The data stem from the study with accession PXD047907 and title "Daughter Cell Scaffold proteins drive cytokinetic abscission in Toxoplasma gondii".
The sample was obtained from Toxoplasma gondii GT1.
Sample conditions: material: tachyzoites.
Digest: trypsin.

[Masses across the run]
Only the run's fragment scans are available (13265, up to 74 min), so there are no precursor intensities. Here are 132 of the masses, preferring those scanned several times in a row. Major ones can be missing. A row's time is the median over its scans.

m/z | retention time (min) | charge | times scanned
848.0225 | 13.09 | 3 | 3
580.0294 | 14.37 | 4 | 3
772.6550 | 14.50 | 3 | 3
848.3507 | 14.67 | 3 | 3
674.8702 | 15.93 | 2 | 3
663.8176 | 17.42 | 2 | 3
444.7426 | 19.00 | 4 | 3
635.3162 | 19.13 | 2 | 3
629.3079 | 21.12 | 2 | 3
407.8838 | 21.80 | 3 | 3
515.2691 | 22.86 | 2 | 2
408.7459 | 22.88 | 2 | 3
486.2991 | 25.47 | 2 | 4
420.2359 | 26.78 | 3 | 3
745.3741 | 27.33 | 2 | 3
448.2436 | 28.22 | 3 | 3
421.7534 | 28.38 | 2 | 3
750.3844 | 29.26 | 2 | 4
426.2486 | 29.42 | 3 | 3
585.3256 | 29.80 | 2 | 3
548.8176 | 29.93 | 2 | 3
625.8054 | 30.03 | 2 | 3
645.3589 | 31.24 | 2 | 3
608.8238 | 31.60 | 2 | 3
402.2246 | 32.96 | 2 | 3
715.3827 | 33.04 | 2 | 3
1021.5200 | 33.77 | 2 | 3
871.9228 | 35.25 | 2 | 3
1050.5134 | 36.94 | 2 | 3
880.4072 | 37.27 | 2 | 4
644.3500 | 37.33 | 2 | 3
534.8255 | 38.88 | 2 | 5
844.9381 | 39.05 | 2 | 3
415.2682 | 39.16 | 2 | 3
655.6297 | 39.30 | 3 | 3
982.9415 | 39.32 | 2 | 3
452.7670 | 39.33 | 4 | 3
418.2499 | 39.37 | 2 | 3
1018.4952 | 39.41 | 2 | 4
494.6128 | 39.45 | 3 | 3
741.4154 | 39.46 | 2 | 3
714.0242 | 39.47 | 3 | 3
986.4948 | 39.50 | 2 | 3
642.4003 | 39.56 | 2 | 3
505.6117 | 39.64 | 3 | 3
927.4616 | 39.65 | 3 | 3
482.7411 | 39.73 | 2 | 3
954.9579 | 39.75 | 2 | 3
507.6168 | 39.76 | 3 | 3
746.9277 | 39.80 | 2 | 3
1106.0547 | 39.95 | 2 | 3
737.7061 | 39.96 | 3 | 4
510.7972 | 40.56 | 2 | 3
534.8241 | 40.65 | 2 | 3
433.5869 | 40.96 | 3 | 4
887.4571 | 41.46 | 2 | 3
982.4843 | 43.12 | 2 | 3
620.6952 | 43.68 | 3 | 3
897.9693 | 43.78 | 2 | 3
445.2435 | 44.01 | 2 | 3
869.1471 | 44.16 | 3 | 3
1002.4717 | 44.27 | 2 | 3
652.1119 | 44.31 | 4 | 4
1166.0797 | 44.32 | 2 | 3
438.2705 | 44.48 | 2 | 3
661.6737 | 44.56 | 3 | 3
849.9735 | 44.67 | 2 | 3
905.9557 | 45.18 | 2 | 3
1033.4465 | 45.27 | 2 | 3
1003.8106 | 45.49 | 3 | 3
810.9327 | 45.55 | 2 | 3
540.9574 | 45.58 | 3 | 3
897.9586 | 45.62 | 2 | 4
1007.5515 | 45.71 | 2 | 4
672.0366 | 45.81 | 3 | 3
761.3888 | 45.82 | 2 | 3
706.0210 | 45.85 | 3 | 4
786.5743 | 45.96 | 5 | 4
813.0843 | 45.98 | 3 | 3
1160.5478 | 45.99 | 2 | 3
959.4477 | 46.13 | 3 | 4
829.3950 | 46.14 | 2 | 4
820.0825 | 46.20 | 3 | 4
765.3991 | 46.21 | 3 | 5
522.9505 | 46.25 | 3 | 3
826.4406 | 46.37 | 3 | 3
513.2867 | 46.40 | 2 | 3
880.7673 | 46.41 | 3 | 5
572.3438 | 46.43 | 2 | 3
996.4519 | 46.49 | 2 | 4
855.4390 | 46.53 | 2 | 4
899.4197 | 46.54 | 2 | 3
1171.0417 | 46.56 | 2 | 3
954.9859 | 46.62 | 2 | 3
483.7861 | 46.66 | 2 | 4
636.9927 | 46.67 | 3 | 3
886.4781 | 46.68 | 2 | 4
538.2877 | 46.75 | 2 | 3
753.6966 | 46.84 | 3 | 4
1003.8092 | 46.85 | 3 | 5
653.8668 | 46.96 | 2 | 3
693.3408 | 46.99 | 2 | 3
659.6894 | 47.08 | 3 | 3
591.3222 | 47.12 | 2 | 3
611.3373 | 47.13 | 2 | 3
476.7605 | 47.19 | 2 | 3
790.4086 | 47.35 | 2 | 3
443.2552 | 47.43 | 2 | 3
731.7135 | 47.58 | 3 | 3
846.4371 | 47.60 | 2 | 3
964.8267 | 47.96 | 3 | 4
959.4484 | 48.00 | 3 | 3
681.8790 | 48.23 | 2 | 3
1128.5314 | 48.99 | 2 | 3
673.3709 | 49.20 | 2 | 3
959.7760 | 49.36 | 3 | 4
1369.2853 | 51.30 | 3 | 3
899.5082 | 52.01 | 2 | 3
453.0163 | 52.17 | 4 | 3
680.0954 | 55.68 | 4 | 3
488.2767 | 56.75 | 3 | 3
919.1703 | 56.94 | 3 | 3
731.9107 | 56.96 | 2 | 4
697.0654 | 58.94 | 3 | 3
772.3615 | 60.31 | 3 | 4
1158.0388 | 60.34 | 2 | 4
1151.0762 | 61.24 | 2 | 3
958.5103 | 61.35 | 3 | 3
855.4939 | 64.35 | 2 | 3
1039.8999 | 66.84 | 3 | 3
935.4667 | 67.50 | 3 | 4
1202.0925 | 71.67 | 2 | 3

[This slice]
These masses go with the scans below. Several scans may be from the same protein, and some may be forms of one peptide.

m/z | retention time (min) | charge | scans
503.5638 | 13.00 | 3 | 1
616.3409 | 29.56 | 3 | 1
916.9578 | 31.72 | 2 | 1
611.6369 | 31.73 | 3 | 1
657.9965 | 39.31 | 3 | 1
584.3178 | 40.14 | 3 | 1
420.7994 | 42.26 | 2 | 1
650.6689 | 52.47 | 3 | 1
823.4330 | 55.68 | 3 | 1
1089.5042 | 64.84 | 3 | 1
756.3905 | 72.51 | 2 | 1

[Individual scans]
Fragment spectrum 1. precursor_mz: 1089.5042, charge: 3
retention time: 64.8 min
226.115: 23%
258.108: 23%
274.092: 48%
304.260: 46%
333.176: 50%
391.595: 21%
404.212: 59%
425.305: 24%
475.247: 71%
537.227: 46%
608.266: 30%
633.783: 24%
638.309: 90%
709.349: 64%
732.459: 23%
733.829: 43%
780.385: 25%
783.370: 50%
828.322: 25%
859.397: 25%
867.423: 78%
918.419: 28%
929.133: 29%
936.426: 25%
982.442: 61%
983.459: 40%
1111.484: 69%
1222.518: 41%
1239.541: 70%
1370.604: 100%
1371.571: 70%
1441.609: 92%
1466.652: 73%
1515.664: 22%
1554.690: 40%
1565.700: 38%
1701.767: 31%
Likeliest peptide: QSSAYAASGLGC(cam)LAEVFLAMQEDSAAYAADAK
ID confidence: near certain, 99%
Matched peaks: y14 at 1441.61; y6 at 638.31; y9 at 867.42; b15 at 1466.65; y5 at 475.25; y12 at 1239.54; y11 at 1111.48; y7 at 709.35; y10 at 982.44; y4 at 404.21; y3 at 333.18; b5 at 537.23; y12-NH3 at 1222.52; y15 at 1554.69; b16 at 1565.70; y16 at 1701.77; b6 at 608.27; b10-H2O at 918.42; b10 at 936.43; y8 at 780.39; int QE at 258.11

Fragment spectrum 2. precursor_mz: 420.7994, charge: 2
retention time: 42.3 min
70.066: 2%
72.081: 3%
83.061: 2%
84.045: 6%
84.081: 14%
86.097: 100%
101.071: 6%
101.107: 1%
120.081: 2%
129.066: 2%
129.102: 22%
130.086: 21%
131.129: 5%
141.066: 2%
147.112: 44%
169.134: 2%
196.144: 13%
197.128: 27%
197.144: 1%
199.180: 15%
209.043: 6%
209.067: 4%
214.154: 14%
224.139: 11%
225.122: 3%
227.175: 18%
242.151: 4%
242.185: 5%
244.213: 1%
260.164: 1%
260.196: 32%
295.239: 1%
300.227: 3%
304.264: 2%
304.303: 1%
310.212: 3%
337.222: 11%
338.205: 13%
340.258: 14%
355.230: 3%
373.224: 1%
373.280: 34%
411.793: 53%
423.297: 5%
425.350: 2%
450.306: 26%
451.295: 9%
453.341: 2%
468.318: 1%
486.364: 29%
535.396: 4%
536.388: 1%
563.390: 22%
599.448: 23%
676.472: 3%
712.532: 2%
Likeliest peptide: QLLLLLK
ID confidence: near certain, 98%
Matched peaks: L/I immonium at 86.10; precursor-H2O++ at 411.79; y1 at 147.11; y3 at 373.28; y2 at 260.20; y4 at 486.36; b4-H2O at 450.31; y5 at 599.45; y1-H2O at 129.10; b5-H2O at 563.39; y1-NH3 at 130.09; int LL at 227.18; int LL-CO at 199.18; a2 at 214.15; K-NH3 immonium at 84.08; int LLL at 340.26; b3-NH3 at 338.21; b3-H2O at 337.22; b2-H2O at 224.14; b4-NH3 at 451.30; a1 at 101.07; Q-NH3 immonium at 84.05; y2-H2O at 242.19; b2 at 242.15; y5++ at 300.23; b2-NH3 at 225.12; b6-H2O at 676.47; b3 at 355.23; int LLLL at 453.34; y6 at 712.53; b4 at 468.32; K immonium at 101.11

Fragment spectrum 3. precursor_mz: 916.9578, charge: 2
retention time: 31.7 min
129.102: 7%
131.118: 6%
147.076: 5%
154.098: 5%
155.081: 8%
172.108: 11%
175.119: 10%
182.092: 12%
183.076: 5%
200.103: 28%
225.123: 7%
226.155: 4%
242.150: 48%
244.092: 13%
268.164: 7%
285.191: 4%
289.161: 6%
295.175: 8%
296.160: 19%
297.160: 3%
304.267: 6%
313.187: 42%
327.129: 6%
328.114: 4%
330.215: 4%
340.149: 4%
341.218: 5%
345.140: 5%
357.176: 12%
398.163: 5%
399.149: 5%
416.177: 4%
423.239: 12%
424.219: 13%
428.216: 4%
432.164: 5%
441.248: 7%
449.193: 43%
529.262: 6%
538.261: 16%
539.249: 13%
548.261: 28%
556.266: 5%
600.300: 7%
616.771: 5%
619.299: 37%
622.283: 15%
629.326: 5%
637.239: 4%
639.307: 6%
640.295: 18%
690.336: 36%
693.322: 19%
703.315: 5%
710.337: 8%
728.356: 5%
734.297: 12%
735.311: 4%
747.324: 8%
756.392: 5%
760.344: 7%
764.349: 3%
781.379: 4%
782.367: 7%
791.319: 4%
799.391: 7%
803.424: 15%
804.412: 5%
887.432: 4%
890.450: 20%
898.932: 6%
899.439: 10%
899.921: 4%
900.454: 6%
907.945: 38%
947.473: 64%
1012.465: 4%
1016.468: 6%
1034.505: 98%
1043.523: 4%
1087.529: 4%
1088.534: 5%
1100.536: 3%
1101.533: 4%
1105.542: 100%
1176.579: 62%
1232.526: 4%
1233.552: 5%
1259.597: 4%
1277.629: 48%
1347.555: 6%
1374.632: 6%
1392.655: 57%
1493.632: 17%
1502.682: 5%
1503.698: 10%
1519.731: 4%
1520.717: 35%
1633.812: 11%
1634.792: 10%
Likeliest peptide: QALQDTAASGSLAAVC(cam)NR
ID confidence: very likely, 90%
Matched peaks: y11 at 1105.54; y10 at 1034.51; y9 at 947.47; y12 at 1176.58; y14 at 1392.66; y13 at 1277.63; int LQ at 242.15; y3 at 449.19; b3 at 313.19; precursor-H2O++ at 907.95; y5 at 619.30; y6 at 690.34; y15 at 1520.72; y4 at 548.26; b2 at 200.10; y8 at 890.45; b3-NH3 at 296.16; b6-NH3 at 640.30; b5-H2O at 538.26; y7 at 803.42; b5-NH3 at 539.25; b4-NH3 at 424.22; int QD at 244.09; b2-H2O at 182.09; int LQD at 357.18; b4-H2O at 423.24; a2 at 172.11; y15-NH3 at 1503.70; y1 at 175.12; b3-H2O at 295.18; b4 at 441.25; b8-NH3 at 782.37; b8 at 799.39; int QDT-H2O at 327.13; y14-H2O at 1374.63; y2 at 289.16; y3-NH3 at 432.16; y11-H2O isotope at 1088.53; b7 at 728.36; int QDT at 345.14; b2-NH3 at 183.08; b8-H2O at 781.38; int QDTA at 416.18; y11-H2O at 1087.53; int ALQD at 428.22; b11-H2O at 1012.47; a3 at 285.19

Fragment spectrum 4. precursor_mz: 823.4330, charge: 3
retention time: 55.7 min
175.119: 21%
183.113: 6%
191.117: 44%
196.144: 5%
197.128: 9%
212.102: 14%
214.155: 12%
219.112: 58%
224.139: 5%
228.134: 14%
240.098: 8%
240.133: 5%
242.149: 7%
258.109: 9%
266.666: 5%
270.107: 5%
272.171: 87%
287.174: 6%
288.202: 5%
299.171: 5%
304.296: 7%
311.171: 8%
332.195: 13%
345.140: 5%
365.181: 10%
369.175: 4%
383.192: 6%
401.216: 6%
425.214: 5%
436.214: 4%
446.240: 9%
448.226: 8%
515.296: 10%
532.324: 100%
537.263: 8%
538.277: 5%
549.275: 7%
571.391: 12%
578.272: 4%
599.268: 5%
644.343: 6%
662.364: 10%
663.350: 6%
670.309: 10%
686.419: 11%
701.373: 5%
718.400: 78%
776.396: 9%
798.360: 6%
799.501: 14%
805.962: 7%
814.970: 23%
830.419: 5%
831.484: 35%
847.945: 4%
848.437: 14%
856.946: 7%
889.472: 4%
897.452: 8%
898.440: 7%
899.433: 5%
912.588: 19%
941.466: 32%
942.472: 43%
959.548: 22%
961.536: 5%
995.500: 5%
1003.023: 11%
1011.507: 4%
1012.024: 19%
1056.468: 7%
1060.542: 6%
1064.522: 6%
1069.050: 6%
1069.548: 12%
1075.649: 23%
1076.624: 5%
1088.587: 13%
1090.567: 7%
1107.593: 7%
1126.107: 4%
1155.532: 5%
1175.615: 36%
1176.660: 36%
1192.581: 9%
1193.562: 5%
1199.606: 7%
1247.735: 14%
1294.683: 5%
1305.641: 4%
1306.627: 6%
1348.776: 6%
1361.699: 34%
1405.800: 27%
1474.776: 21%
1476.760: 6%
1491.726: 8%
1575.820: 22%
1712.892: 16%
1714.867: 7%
Likeliest peptide: FALNPNVHTLWSEQLWPFLR
ID confidence: near certain, 99%
Matched peaks: y4 at 532.32; y5 at 718.40; b2 at 219.11; a2 at 191.12; y9 at 1175.62; y6 at 831.48; y10 at 1361.70; y7 at 959.55; y12 at 1575.82; y1 at 175.12; y11 at 1474.78; y16++ at 1012.02; y13 at 1712.89; y13-NH3++ at 848.44; int NP at 212.10; int LN at 228.13; y8 at 1088.59; b3 at 332.20; y17++ isotope at 1069.55; int QL-CO at 214.16; y16-H2O++ at 1003.02; int PNVHTL at 662.36; y4-NH3 at 515.30; int EQ at 258.11; b4 at 446.24; int EQ-H2O at 240.10; int PNV at 311.17; b13-H2O at 1491.73; b10 at 1107.59; b10-NH3 at 1090.57; int QL at 242.15; y13++ at 856.95; int PNVHT at 549.28; y17-NH3++ at 1060.54; y17++ at 1069.05; int TLW at 401.22; int ALN at 299.17; int SEQ at 345.14; y5-NH3 at 701.37; y2 at 288.20; int NPNV at 425.21; y4++ at 266.67; int HTLW at 538.28; y13-H2O++ at 847.95

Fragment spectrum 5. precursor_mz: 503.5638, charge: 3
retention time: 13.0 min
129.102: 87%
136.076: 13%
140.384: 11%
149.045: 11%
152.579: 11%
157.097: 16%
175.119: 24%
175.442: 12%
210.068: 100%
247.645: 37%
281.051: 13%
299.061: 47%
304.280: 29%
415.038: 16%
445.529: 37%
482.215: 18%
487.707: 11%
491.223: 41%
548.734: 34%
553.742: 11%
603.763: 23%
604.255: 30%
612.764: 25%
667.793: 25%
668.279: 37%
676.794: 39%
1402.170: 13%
Likeliest peptide: GVQQDENEDYRR
ID confidence: near certain, 99%
Matched peaks: a2 at 129.10; y7++ at 491.22; y10++ at 676.79; y10-NH3++ at 668.28; y3++ at 247.65; y8++ at 548.73; y9-NH3++ at 604.26; y9++ at 612.76; y1 at 175.12; y9-H2O++ at 603.76; y7-H2O++ at 482.22; b2 at 157.10; Y immonium at 136.08

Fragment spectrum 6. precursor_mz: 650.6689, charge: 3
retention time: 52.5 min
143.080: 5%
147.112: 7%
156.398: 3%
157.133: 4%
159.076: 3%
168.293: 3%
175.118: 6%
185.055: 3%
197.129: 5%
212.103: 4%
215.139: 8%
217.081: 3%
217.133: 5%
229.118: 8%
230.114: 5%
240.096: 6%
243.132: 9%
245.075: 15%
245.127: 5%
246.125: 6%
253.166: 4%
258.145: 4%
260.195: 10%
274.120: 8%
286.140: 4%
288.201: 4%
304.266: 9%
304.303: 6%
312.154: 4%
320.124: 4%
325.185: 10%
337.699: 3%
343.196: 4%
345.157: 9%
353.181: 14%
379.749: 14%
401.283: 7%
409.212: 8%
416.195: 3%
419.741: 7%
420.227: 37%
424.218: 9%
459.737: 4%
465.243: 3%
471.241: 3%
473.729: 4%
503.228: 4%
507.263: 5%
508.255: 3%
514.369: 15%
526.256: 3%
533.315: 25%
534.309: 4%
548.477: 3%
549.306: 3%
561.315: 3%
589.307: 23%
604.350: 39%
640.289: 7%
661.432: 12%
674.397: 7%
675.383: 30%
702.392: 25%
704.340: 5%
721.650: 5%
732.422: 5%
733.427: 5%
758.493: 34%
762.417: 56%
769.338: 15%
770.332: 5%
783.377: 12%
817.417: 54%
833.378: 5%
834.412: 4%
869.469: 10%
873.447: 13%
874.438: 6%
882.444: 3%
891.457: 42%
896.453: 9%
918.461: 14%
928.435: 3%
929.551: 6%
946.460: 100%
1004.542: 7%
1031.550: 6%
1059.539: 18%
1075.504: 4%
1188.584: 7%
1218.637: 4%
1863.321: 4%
Likeliest peptide: IRDGFLDELESAALC(cam)LK
ID confidence: near certain, 99%
Matched peaks: b8 at 946.46; y7 at 762.42; b7 at 817.42; y8 at 891.46; y5 at 604.35; y3 at 420.23; y6 at 675.38; y4 at 533.32; b6 at 702.39; b5 at 589.31; b9 at 1059.54; int DE at 245.08; a8 at 918.46; y8-H2O at 873.45; y2 at 260.20; int ALC(cam) at 345.16; int EL at 243.13; int LC(cam) at 274.12; int LD at 229.12; b7++ at 409.21; int EL-CO at 215.14; y9 at 1004.54; y1 at 147.11; a6 at 674.40; b10 at 1188.58; a9 at 1031.55; int LC(cam)-CO at 246.13; y8-NH3 at 874.44; int SAA at 230.11; int AA at 143.08; b2-NH3 at 253.17; int SAAL at 343.20; int DGF at 320.12; int SAA-H2O at 212.10; b8++ at 473.73; a5 at 561.32; int LDEL at 471.24; int SA at 159.08; int AALC(cam) at 416.20; int ES at 217.08

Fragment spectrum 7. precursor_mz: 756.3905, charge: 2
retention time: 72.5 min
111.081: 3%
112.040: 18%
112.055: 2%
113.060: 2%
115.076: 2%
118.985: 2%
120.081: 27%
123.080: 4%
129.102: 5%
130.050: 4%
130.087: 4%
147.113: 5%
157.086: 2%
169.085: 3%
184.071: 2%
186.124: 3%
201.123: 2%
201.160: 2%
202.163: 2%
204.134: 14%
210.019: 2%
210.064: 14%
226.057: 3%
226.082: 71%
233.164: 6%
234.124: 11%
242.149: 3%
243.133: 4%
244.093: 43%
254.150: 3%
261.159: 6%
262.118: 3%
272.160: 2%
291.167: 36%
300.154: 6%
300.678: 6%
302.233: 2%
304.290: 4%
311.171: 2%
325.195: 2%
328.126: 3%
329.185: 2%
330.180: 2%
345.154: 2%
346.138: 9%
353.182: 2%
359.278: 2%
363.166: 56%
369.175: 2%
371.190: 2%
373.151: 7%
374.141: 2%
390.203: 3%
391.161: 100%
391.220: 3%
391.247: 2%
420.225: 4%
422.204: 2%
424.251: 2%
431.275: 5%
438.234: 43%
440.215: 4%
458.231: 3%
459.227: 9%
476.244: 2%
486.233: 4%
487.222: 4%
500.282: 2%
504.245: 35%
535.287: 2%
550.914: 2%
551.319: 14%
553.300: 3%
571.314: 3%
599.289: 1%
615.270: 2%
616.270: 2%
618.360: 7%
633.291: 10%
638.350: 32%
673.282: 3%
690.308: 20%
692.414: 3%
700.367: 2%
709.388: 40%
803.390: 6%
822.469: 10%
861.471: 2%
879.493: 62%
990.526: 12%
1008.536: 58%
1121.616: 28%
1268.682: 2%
Likeliest peptide: (ac)-SNFLEGLASIFSGK
ID confidence: near certain, 99%
Matched peaks: b3 at 391.16; b2-H2O at 226.08; y9 at 879.49; y10 at 1008.54; a3 at 363.17; y4 at 438.23; b2 at 244.09; y7 at 709.39; y3 at 291.17; b4 at 504.25; y6 at 638.35; y11 at 1121.62; F immonium at 120.08; b6 at 690.31; y5 at 551.32; y2 at 204.13; y10-H2O at 990.53; int NF-CO at 234.12; y8 at 822.47; b5 at 633.29; b3-H2O at 373.15; int LEG at 300.15; b7 at 803.39; int FL at 261.16; int FL-CO at 233.16; y1-H2O at 129.10; y1 at 147.11; b4-NH3 at 487.22; b4-H2O at 486.23; y4-H2O at 420.23; int LE at 243.13; b1 at 130.05; y1-NH3 at 130.09; int FLE at 390.20; int NF at 262.12; y2-H2O at 186.12; int LAS-H2O at 254.15; b6-NH3 at 673.28; int GLA at 242.15; y12 at 1268.68; int LAS at 272.16; int SI at 201.12; int EGLA at 371.19

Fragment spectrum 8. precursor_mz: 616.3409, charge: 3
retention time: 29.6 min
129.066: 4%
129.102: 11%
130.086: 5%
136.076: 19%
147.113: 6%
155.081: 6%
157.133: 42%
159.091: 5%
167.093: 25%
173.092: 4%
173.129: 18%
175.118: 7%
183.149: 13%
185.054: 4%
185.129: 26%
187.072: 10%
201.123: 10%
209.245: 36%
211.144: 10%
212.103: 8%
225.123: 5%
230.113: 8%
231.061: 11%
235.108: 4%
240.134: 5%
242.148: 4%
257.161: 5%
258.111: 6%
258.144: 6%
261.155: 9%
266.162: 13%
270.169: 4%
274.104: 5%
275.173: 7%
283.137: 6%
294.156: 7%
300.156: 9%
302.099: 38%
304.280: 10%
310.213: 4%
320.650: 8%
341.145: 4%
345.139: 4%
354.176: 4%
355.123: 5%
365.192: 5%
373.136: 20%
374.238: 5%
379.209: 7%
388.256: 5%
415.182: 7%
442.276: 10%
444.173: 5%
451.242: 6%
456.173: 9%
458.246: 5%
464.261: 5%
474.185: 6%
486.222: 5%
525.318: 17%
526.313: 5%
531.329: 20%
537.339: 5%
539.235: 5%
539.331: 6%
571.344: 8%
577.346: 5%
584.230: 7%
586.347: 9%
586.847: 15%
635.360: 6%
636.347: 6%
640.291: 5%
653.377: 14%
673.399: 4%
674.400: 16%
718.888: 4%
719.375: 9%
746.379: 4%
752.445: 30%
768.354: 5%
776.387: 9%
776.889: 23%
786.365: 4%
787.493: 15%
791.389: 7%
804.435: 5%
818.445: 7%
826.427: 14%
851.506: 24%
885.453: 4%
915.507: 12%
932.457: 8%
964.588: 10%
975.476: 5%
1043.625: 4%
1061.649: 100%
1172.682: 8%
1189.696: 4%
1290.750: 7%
Likeliest peptide: LADDAATQPLVVQHIQK
ID confidence: near certain, 99%
Matched peaks: y9 at 1061.65; a2 at 157.13; int ADD at 302.10; y6 at 752.45; b2 at 185.13; y7 at 851.51; int ADDA at 373.14; y9++ at 531.33; y4 at 525.32; int PLVVQH at 674.40; y10-NH3++ at 586.85; y5 at 653.38; y1-H2O at 129.10; y8 at 964.59; b3 at 300.16; y10-NH3 at 1172.68; y2 at 275.17; y11 at 1290.75; int QHI at 379.21; b4 at 415.18; int DAA at 258.11; y1 at 147.11; y2-NH3 at 258.14; y5-NH3 at 636.35; y2-H2O at 257.16; int PLVVQ at 537.34; b5 at 486.22; y1-NH3 at 130.09; y3 at 388.26; b7-H2O at 640.29; b8-H2O at 768.35; int VQH at 365.19; int VVQH at 464.26; y10 at 1189.70; int PLV at 310.21; b8 at 786.37

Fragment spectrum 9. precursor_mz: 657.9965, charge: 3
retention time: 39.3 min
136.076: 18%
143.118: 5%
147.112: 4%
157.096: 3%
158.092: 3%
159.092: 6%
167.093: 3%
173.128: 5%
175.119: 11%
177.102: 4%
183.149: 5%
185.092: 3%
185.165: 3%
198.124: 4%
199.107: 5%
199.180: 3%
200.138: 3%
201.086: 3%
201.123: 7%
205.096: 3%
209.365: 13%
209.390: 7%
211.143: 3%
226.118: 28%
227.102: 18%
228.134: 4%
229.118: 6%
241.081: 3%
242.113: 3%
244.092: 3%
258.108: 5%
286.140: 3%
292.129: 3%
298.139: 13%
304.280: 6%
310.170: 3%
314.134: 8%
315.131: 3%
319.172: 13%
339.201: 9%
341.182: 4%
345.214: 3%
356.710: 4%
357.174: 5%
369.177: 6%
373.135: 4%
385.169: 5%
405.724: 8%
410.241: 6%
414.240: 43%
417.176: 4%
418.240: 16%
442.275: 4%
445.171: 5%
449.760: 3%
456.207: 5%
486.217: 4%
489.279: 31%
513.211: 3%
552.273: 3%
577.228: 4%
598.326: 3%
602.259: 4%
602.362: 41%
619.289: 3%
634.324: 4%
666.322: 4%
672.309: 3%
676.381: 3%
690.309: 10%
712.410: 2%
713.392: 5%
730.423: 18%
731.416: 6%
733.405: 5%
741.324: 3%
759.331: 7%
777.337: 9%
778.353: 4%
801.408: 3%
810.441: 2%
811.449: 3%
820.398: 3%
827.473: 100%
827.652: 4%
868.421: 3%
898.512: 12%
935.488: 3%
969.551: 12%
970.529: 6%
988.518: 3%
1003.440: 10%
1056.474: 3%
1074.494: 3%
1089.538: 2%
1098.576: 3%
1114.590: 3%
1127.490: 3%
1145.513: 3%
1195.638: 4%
Likeliest peptide: LDQEGFSPEAAPQLAVGSR
ID confidence: near certain, 99%
Matched peaks: y8 at 827.47; y8++ at 414.24; y6 at 602.36; y5 at 489.28; int PQ at 226.12; int PE at 227.10; y7 at 730.42; y4 at 418.24; int PEA at 298.14; y3 at 319.17; y9 at 898.51; y10 at 969.55; y1 at 175.12; b6 at 690.31; b9 at 1003.44; b7 at 777.34; int PQL at 339.20; y8-NH3++ at 405.72; int SPE at 314.13; b7-H2O at 759.33; a2 at 201.12; b2 at 229.12; int PEAA at 369.18; int APQL at 410.24; y7-NH3 at 713.39; b3 at 357.17; int SPEA at 385.17; int PE-CO at 199.11; int QE at 258.11; int AVG at 228.13; int GF-CO at 177.10; int PQ-CO at 198.12; b4 at 486.22; y7-H2O++ at 356.71; int DQE at 373.14; y12 at 1195.64; int VG at 157.10; int QEG at 315.13; int SP at 185.09; y11 at 1098.58; int EA at 201.09; int DQ at 244.09; int GF at 205.10; y1-NH3 at 158.09; y9++ at 449.76; b11-H2O at 1127.49; b10-H2O at 1056.47; b11 at 1145.51; b6-H2O at 672.31; int GFS at 292.13; y12++ at 598.33; y7-H2O at 712.41; y8-NH3 at 810.44

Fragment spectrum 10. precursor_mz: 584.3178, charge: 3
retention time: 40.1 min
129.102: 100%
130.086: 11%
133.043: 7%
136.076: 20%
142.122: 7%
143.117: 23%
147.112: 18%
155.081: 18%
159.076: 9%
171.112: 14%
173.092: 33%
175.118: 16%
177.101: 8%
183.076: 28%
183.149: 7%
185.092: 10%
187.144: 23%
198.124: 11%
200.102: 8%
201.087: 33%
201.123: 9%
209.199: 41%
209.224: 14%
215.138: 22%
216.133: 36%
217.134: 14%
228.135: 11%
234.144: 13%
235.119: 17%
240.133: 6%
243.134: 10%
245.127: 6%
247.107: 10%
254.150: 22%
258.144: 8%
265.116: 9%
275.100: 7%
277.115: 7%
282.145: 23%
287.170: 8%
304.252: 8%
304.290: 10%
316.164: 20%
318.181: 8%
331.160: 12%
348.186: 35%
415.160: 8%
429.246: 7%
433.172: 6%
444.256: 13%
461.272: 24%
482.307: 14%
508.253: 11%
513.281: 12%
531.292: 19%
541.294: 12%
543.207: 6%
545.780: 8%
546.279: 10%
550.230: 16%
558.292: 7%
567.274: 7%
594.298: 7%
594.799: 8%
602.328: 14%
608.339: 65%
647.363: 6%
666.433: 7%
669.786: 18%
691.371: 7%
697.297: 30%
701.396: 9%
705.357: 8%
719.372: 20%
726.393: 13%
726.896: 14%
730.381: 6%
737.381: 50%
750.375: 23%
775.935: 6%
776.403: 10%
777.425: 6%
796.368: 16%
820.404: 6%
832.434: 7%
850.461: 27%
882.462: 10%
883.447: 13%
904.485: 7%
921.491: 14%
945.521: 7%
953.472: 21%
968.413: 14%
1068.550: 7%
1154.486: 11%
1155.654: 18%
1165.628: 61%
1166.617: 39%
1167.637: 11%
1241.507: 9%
Likeliest peptide: EAVASKPFALEFINSK
ID confidence: near certain, 99%
Matched peaks: y1-H2O at 129.10; y5 at 608.34; y10 at 1165.63; y6 at 737.38; y2-H2O at 216.13; y3 at 348.19; b2 at 201.09; a2 at 173.09; b2-H2O at 183.08; y7 at 850.46; y4 at 461.27; b3-H2O at 282.15; y6-H2O at 719.37; int PFA at 316.16; y1 at 147.11; y8 at 921.49; y13++ isotope at 726.90; int KPFA at 444.26; y2 at 234.14; y13++ at 726.39; y3-NH3 at 331.16; y1-NH3 at 130.09; int VAS at 258.14; int ASK at 287.17; int PFALEF at 705.36; y8-NH3 at 904.49; int PFALE at 558.29; int PFAL at 429.25; y14++ at 775.94; y11++ at 647.36; int VAS-H2O at 240.13

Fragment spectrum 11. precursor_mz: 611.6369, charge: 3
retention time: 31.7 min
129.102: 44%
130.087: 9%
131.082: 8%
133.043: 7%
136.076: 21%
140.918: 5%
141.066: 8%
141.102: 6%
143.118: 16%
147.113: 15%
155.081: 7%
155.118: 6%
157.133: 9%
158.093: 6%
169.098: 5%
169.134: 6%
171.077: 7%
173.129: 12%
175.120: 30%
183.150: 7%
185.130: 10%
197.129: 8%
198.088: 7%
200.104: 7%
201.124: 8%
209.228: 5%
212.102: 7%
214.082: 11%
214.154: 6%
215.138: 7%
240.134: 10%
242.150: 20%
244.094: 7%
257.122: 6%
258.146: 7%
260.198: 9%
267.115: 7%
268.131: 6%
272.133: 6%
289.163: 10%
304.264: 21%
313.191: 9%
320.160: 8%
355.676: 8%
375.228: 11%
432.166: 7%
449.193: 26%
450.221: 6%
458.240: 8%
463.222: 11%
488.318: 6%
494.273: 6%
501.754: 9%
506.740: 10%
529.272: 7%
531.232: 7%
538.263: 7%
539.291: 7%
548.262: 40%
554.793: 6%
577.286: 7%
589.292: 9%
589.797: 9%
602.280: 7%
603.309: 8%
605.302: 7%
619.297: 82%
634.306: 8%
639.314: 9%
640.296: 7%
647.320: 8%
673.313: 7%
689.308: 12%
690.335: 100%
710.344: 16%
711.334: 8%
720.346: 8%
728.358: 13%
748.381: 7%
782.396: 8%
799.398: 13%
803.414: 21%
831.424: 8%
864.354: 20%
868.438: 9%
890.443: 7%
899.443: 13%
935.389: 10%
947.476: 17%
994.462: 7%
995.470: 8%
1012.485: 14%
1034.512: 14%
Same neutral mass as scan 3, at another charge and at about the same time. Recurring here: that scan's y3, y4, y5, y6, y7, y8, y9 and y10.
Likeliest peptide: QALQDTAASGSLAAVC(cam)NR
ID confidence: near certain, 99%
Matched peaks: y6 at 690.34; y5 at 619.30; y4 at 548.26; y1 at 175.12; y3 at 449.19; y7 at 803.41; int LQ at 242.15; y9 at 947.48; b7-H2O at 710.34; y10 at 1034.51; b11-H2O at 1012.49; b8 at 799.40; b7 at 728.36; int SL-CO at 173.13; int GSL-H2O at 240.13; int AL at 185.13; y2 at 289.16; b3 at 313.19; int AL-CO at 157.13; y13++ at 639.31; b7-NH3 at 711.33; int SL at 201.12; y3-NH3 at 432.17; y5-NH3 at 602.28; y8 at 890.44; b6-NH3 at 640.30; int GSL at 258.15; y4-NH3 at 531.23; y6-NH3 at 673.31; b2 at 200.10; C(cam) immonium at 133.04; b5-H2O at 538.26; int QD at 244.09; int LQ-CO at 214.15; y2-NH3 at 272.13; y1-NH3 at 158.09

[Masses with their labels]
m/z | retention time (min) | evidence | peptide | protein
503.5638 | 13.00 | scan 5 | GVQQDENEDYRR | HEAT repeat-containing protein (A0A125YHR1)
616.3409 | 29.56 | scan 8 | LADDAATQPLVVQHIQK | HEAT repeat-containing protein (A0A125YHR1)
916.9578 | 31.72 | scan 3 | QALQDTAASGSLAAVC(cam)NR | HEAT repeat-containing protein (A0A125YHR1)
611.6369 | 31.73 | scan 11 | QALQDTAASGSLAAVC(cam)NR | HEAT repeat-containing protein (A0A125YHR1)
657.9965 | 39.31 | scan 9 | LDQEGFSPEAAPQLAVGSR | Serpin (Serine proteinase inhibitor) superfamily protein (S7V152)
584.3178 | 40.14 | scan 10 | EAVASKPFALEFINSK | HEAT repeat-containing protein (A0A125YHR1)
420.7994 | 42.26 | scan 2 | QLLLLLK | HEAT repeat-containing protein (A0A125YHR1)
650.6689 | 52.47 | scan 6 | IRDGFLDELESAALC(cam)LK | HEAT repeat-containing protein (A0A125YHR1)
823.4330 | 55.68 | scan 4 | FALNPNVHTLWSEQLWPFLR | HEAT repeat-containing protein (A0A125YHR1)
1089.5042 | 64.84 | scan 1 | QSSAYAASGLGC(cam)LAEVFLAMQEDSAAYAADAK | HEAT repeat-containing protein (A0A125YHR1)
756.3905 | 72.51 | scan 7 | (ac)-SNFLEGLASIFSGK | Serpin (Serine proteinase inhibitor) superfamily protein (S7V152)

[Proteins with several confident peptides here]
- Scans 1, 2, 3, 4, 5, 6, 8, 10 and 11: 8 peptides of HEAT repeat-containing protein (TGGT1_231600, A0A125YHR1). These scans cover residues 708-724, 787-806, 849-855, 900-917, 939-970, 978-989, 1088-1104 and 1153-1168 of its 1169 residues.
- Scans 7 and 9: 2 peptides of Serpin (Serine proteinase inhibitor) superfamily protein (TGGT1_246130, S7V152). These scans cover residues 2-15 and 91-109 of its 432 residues.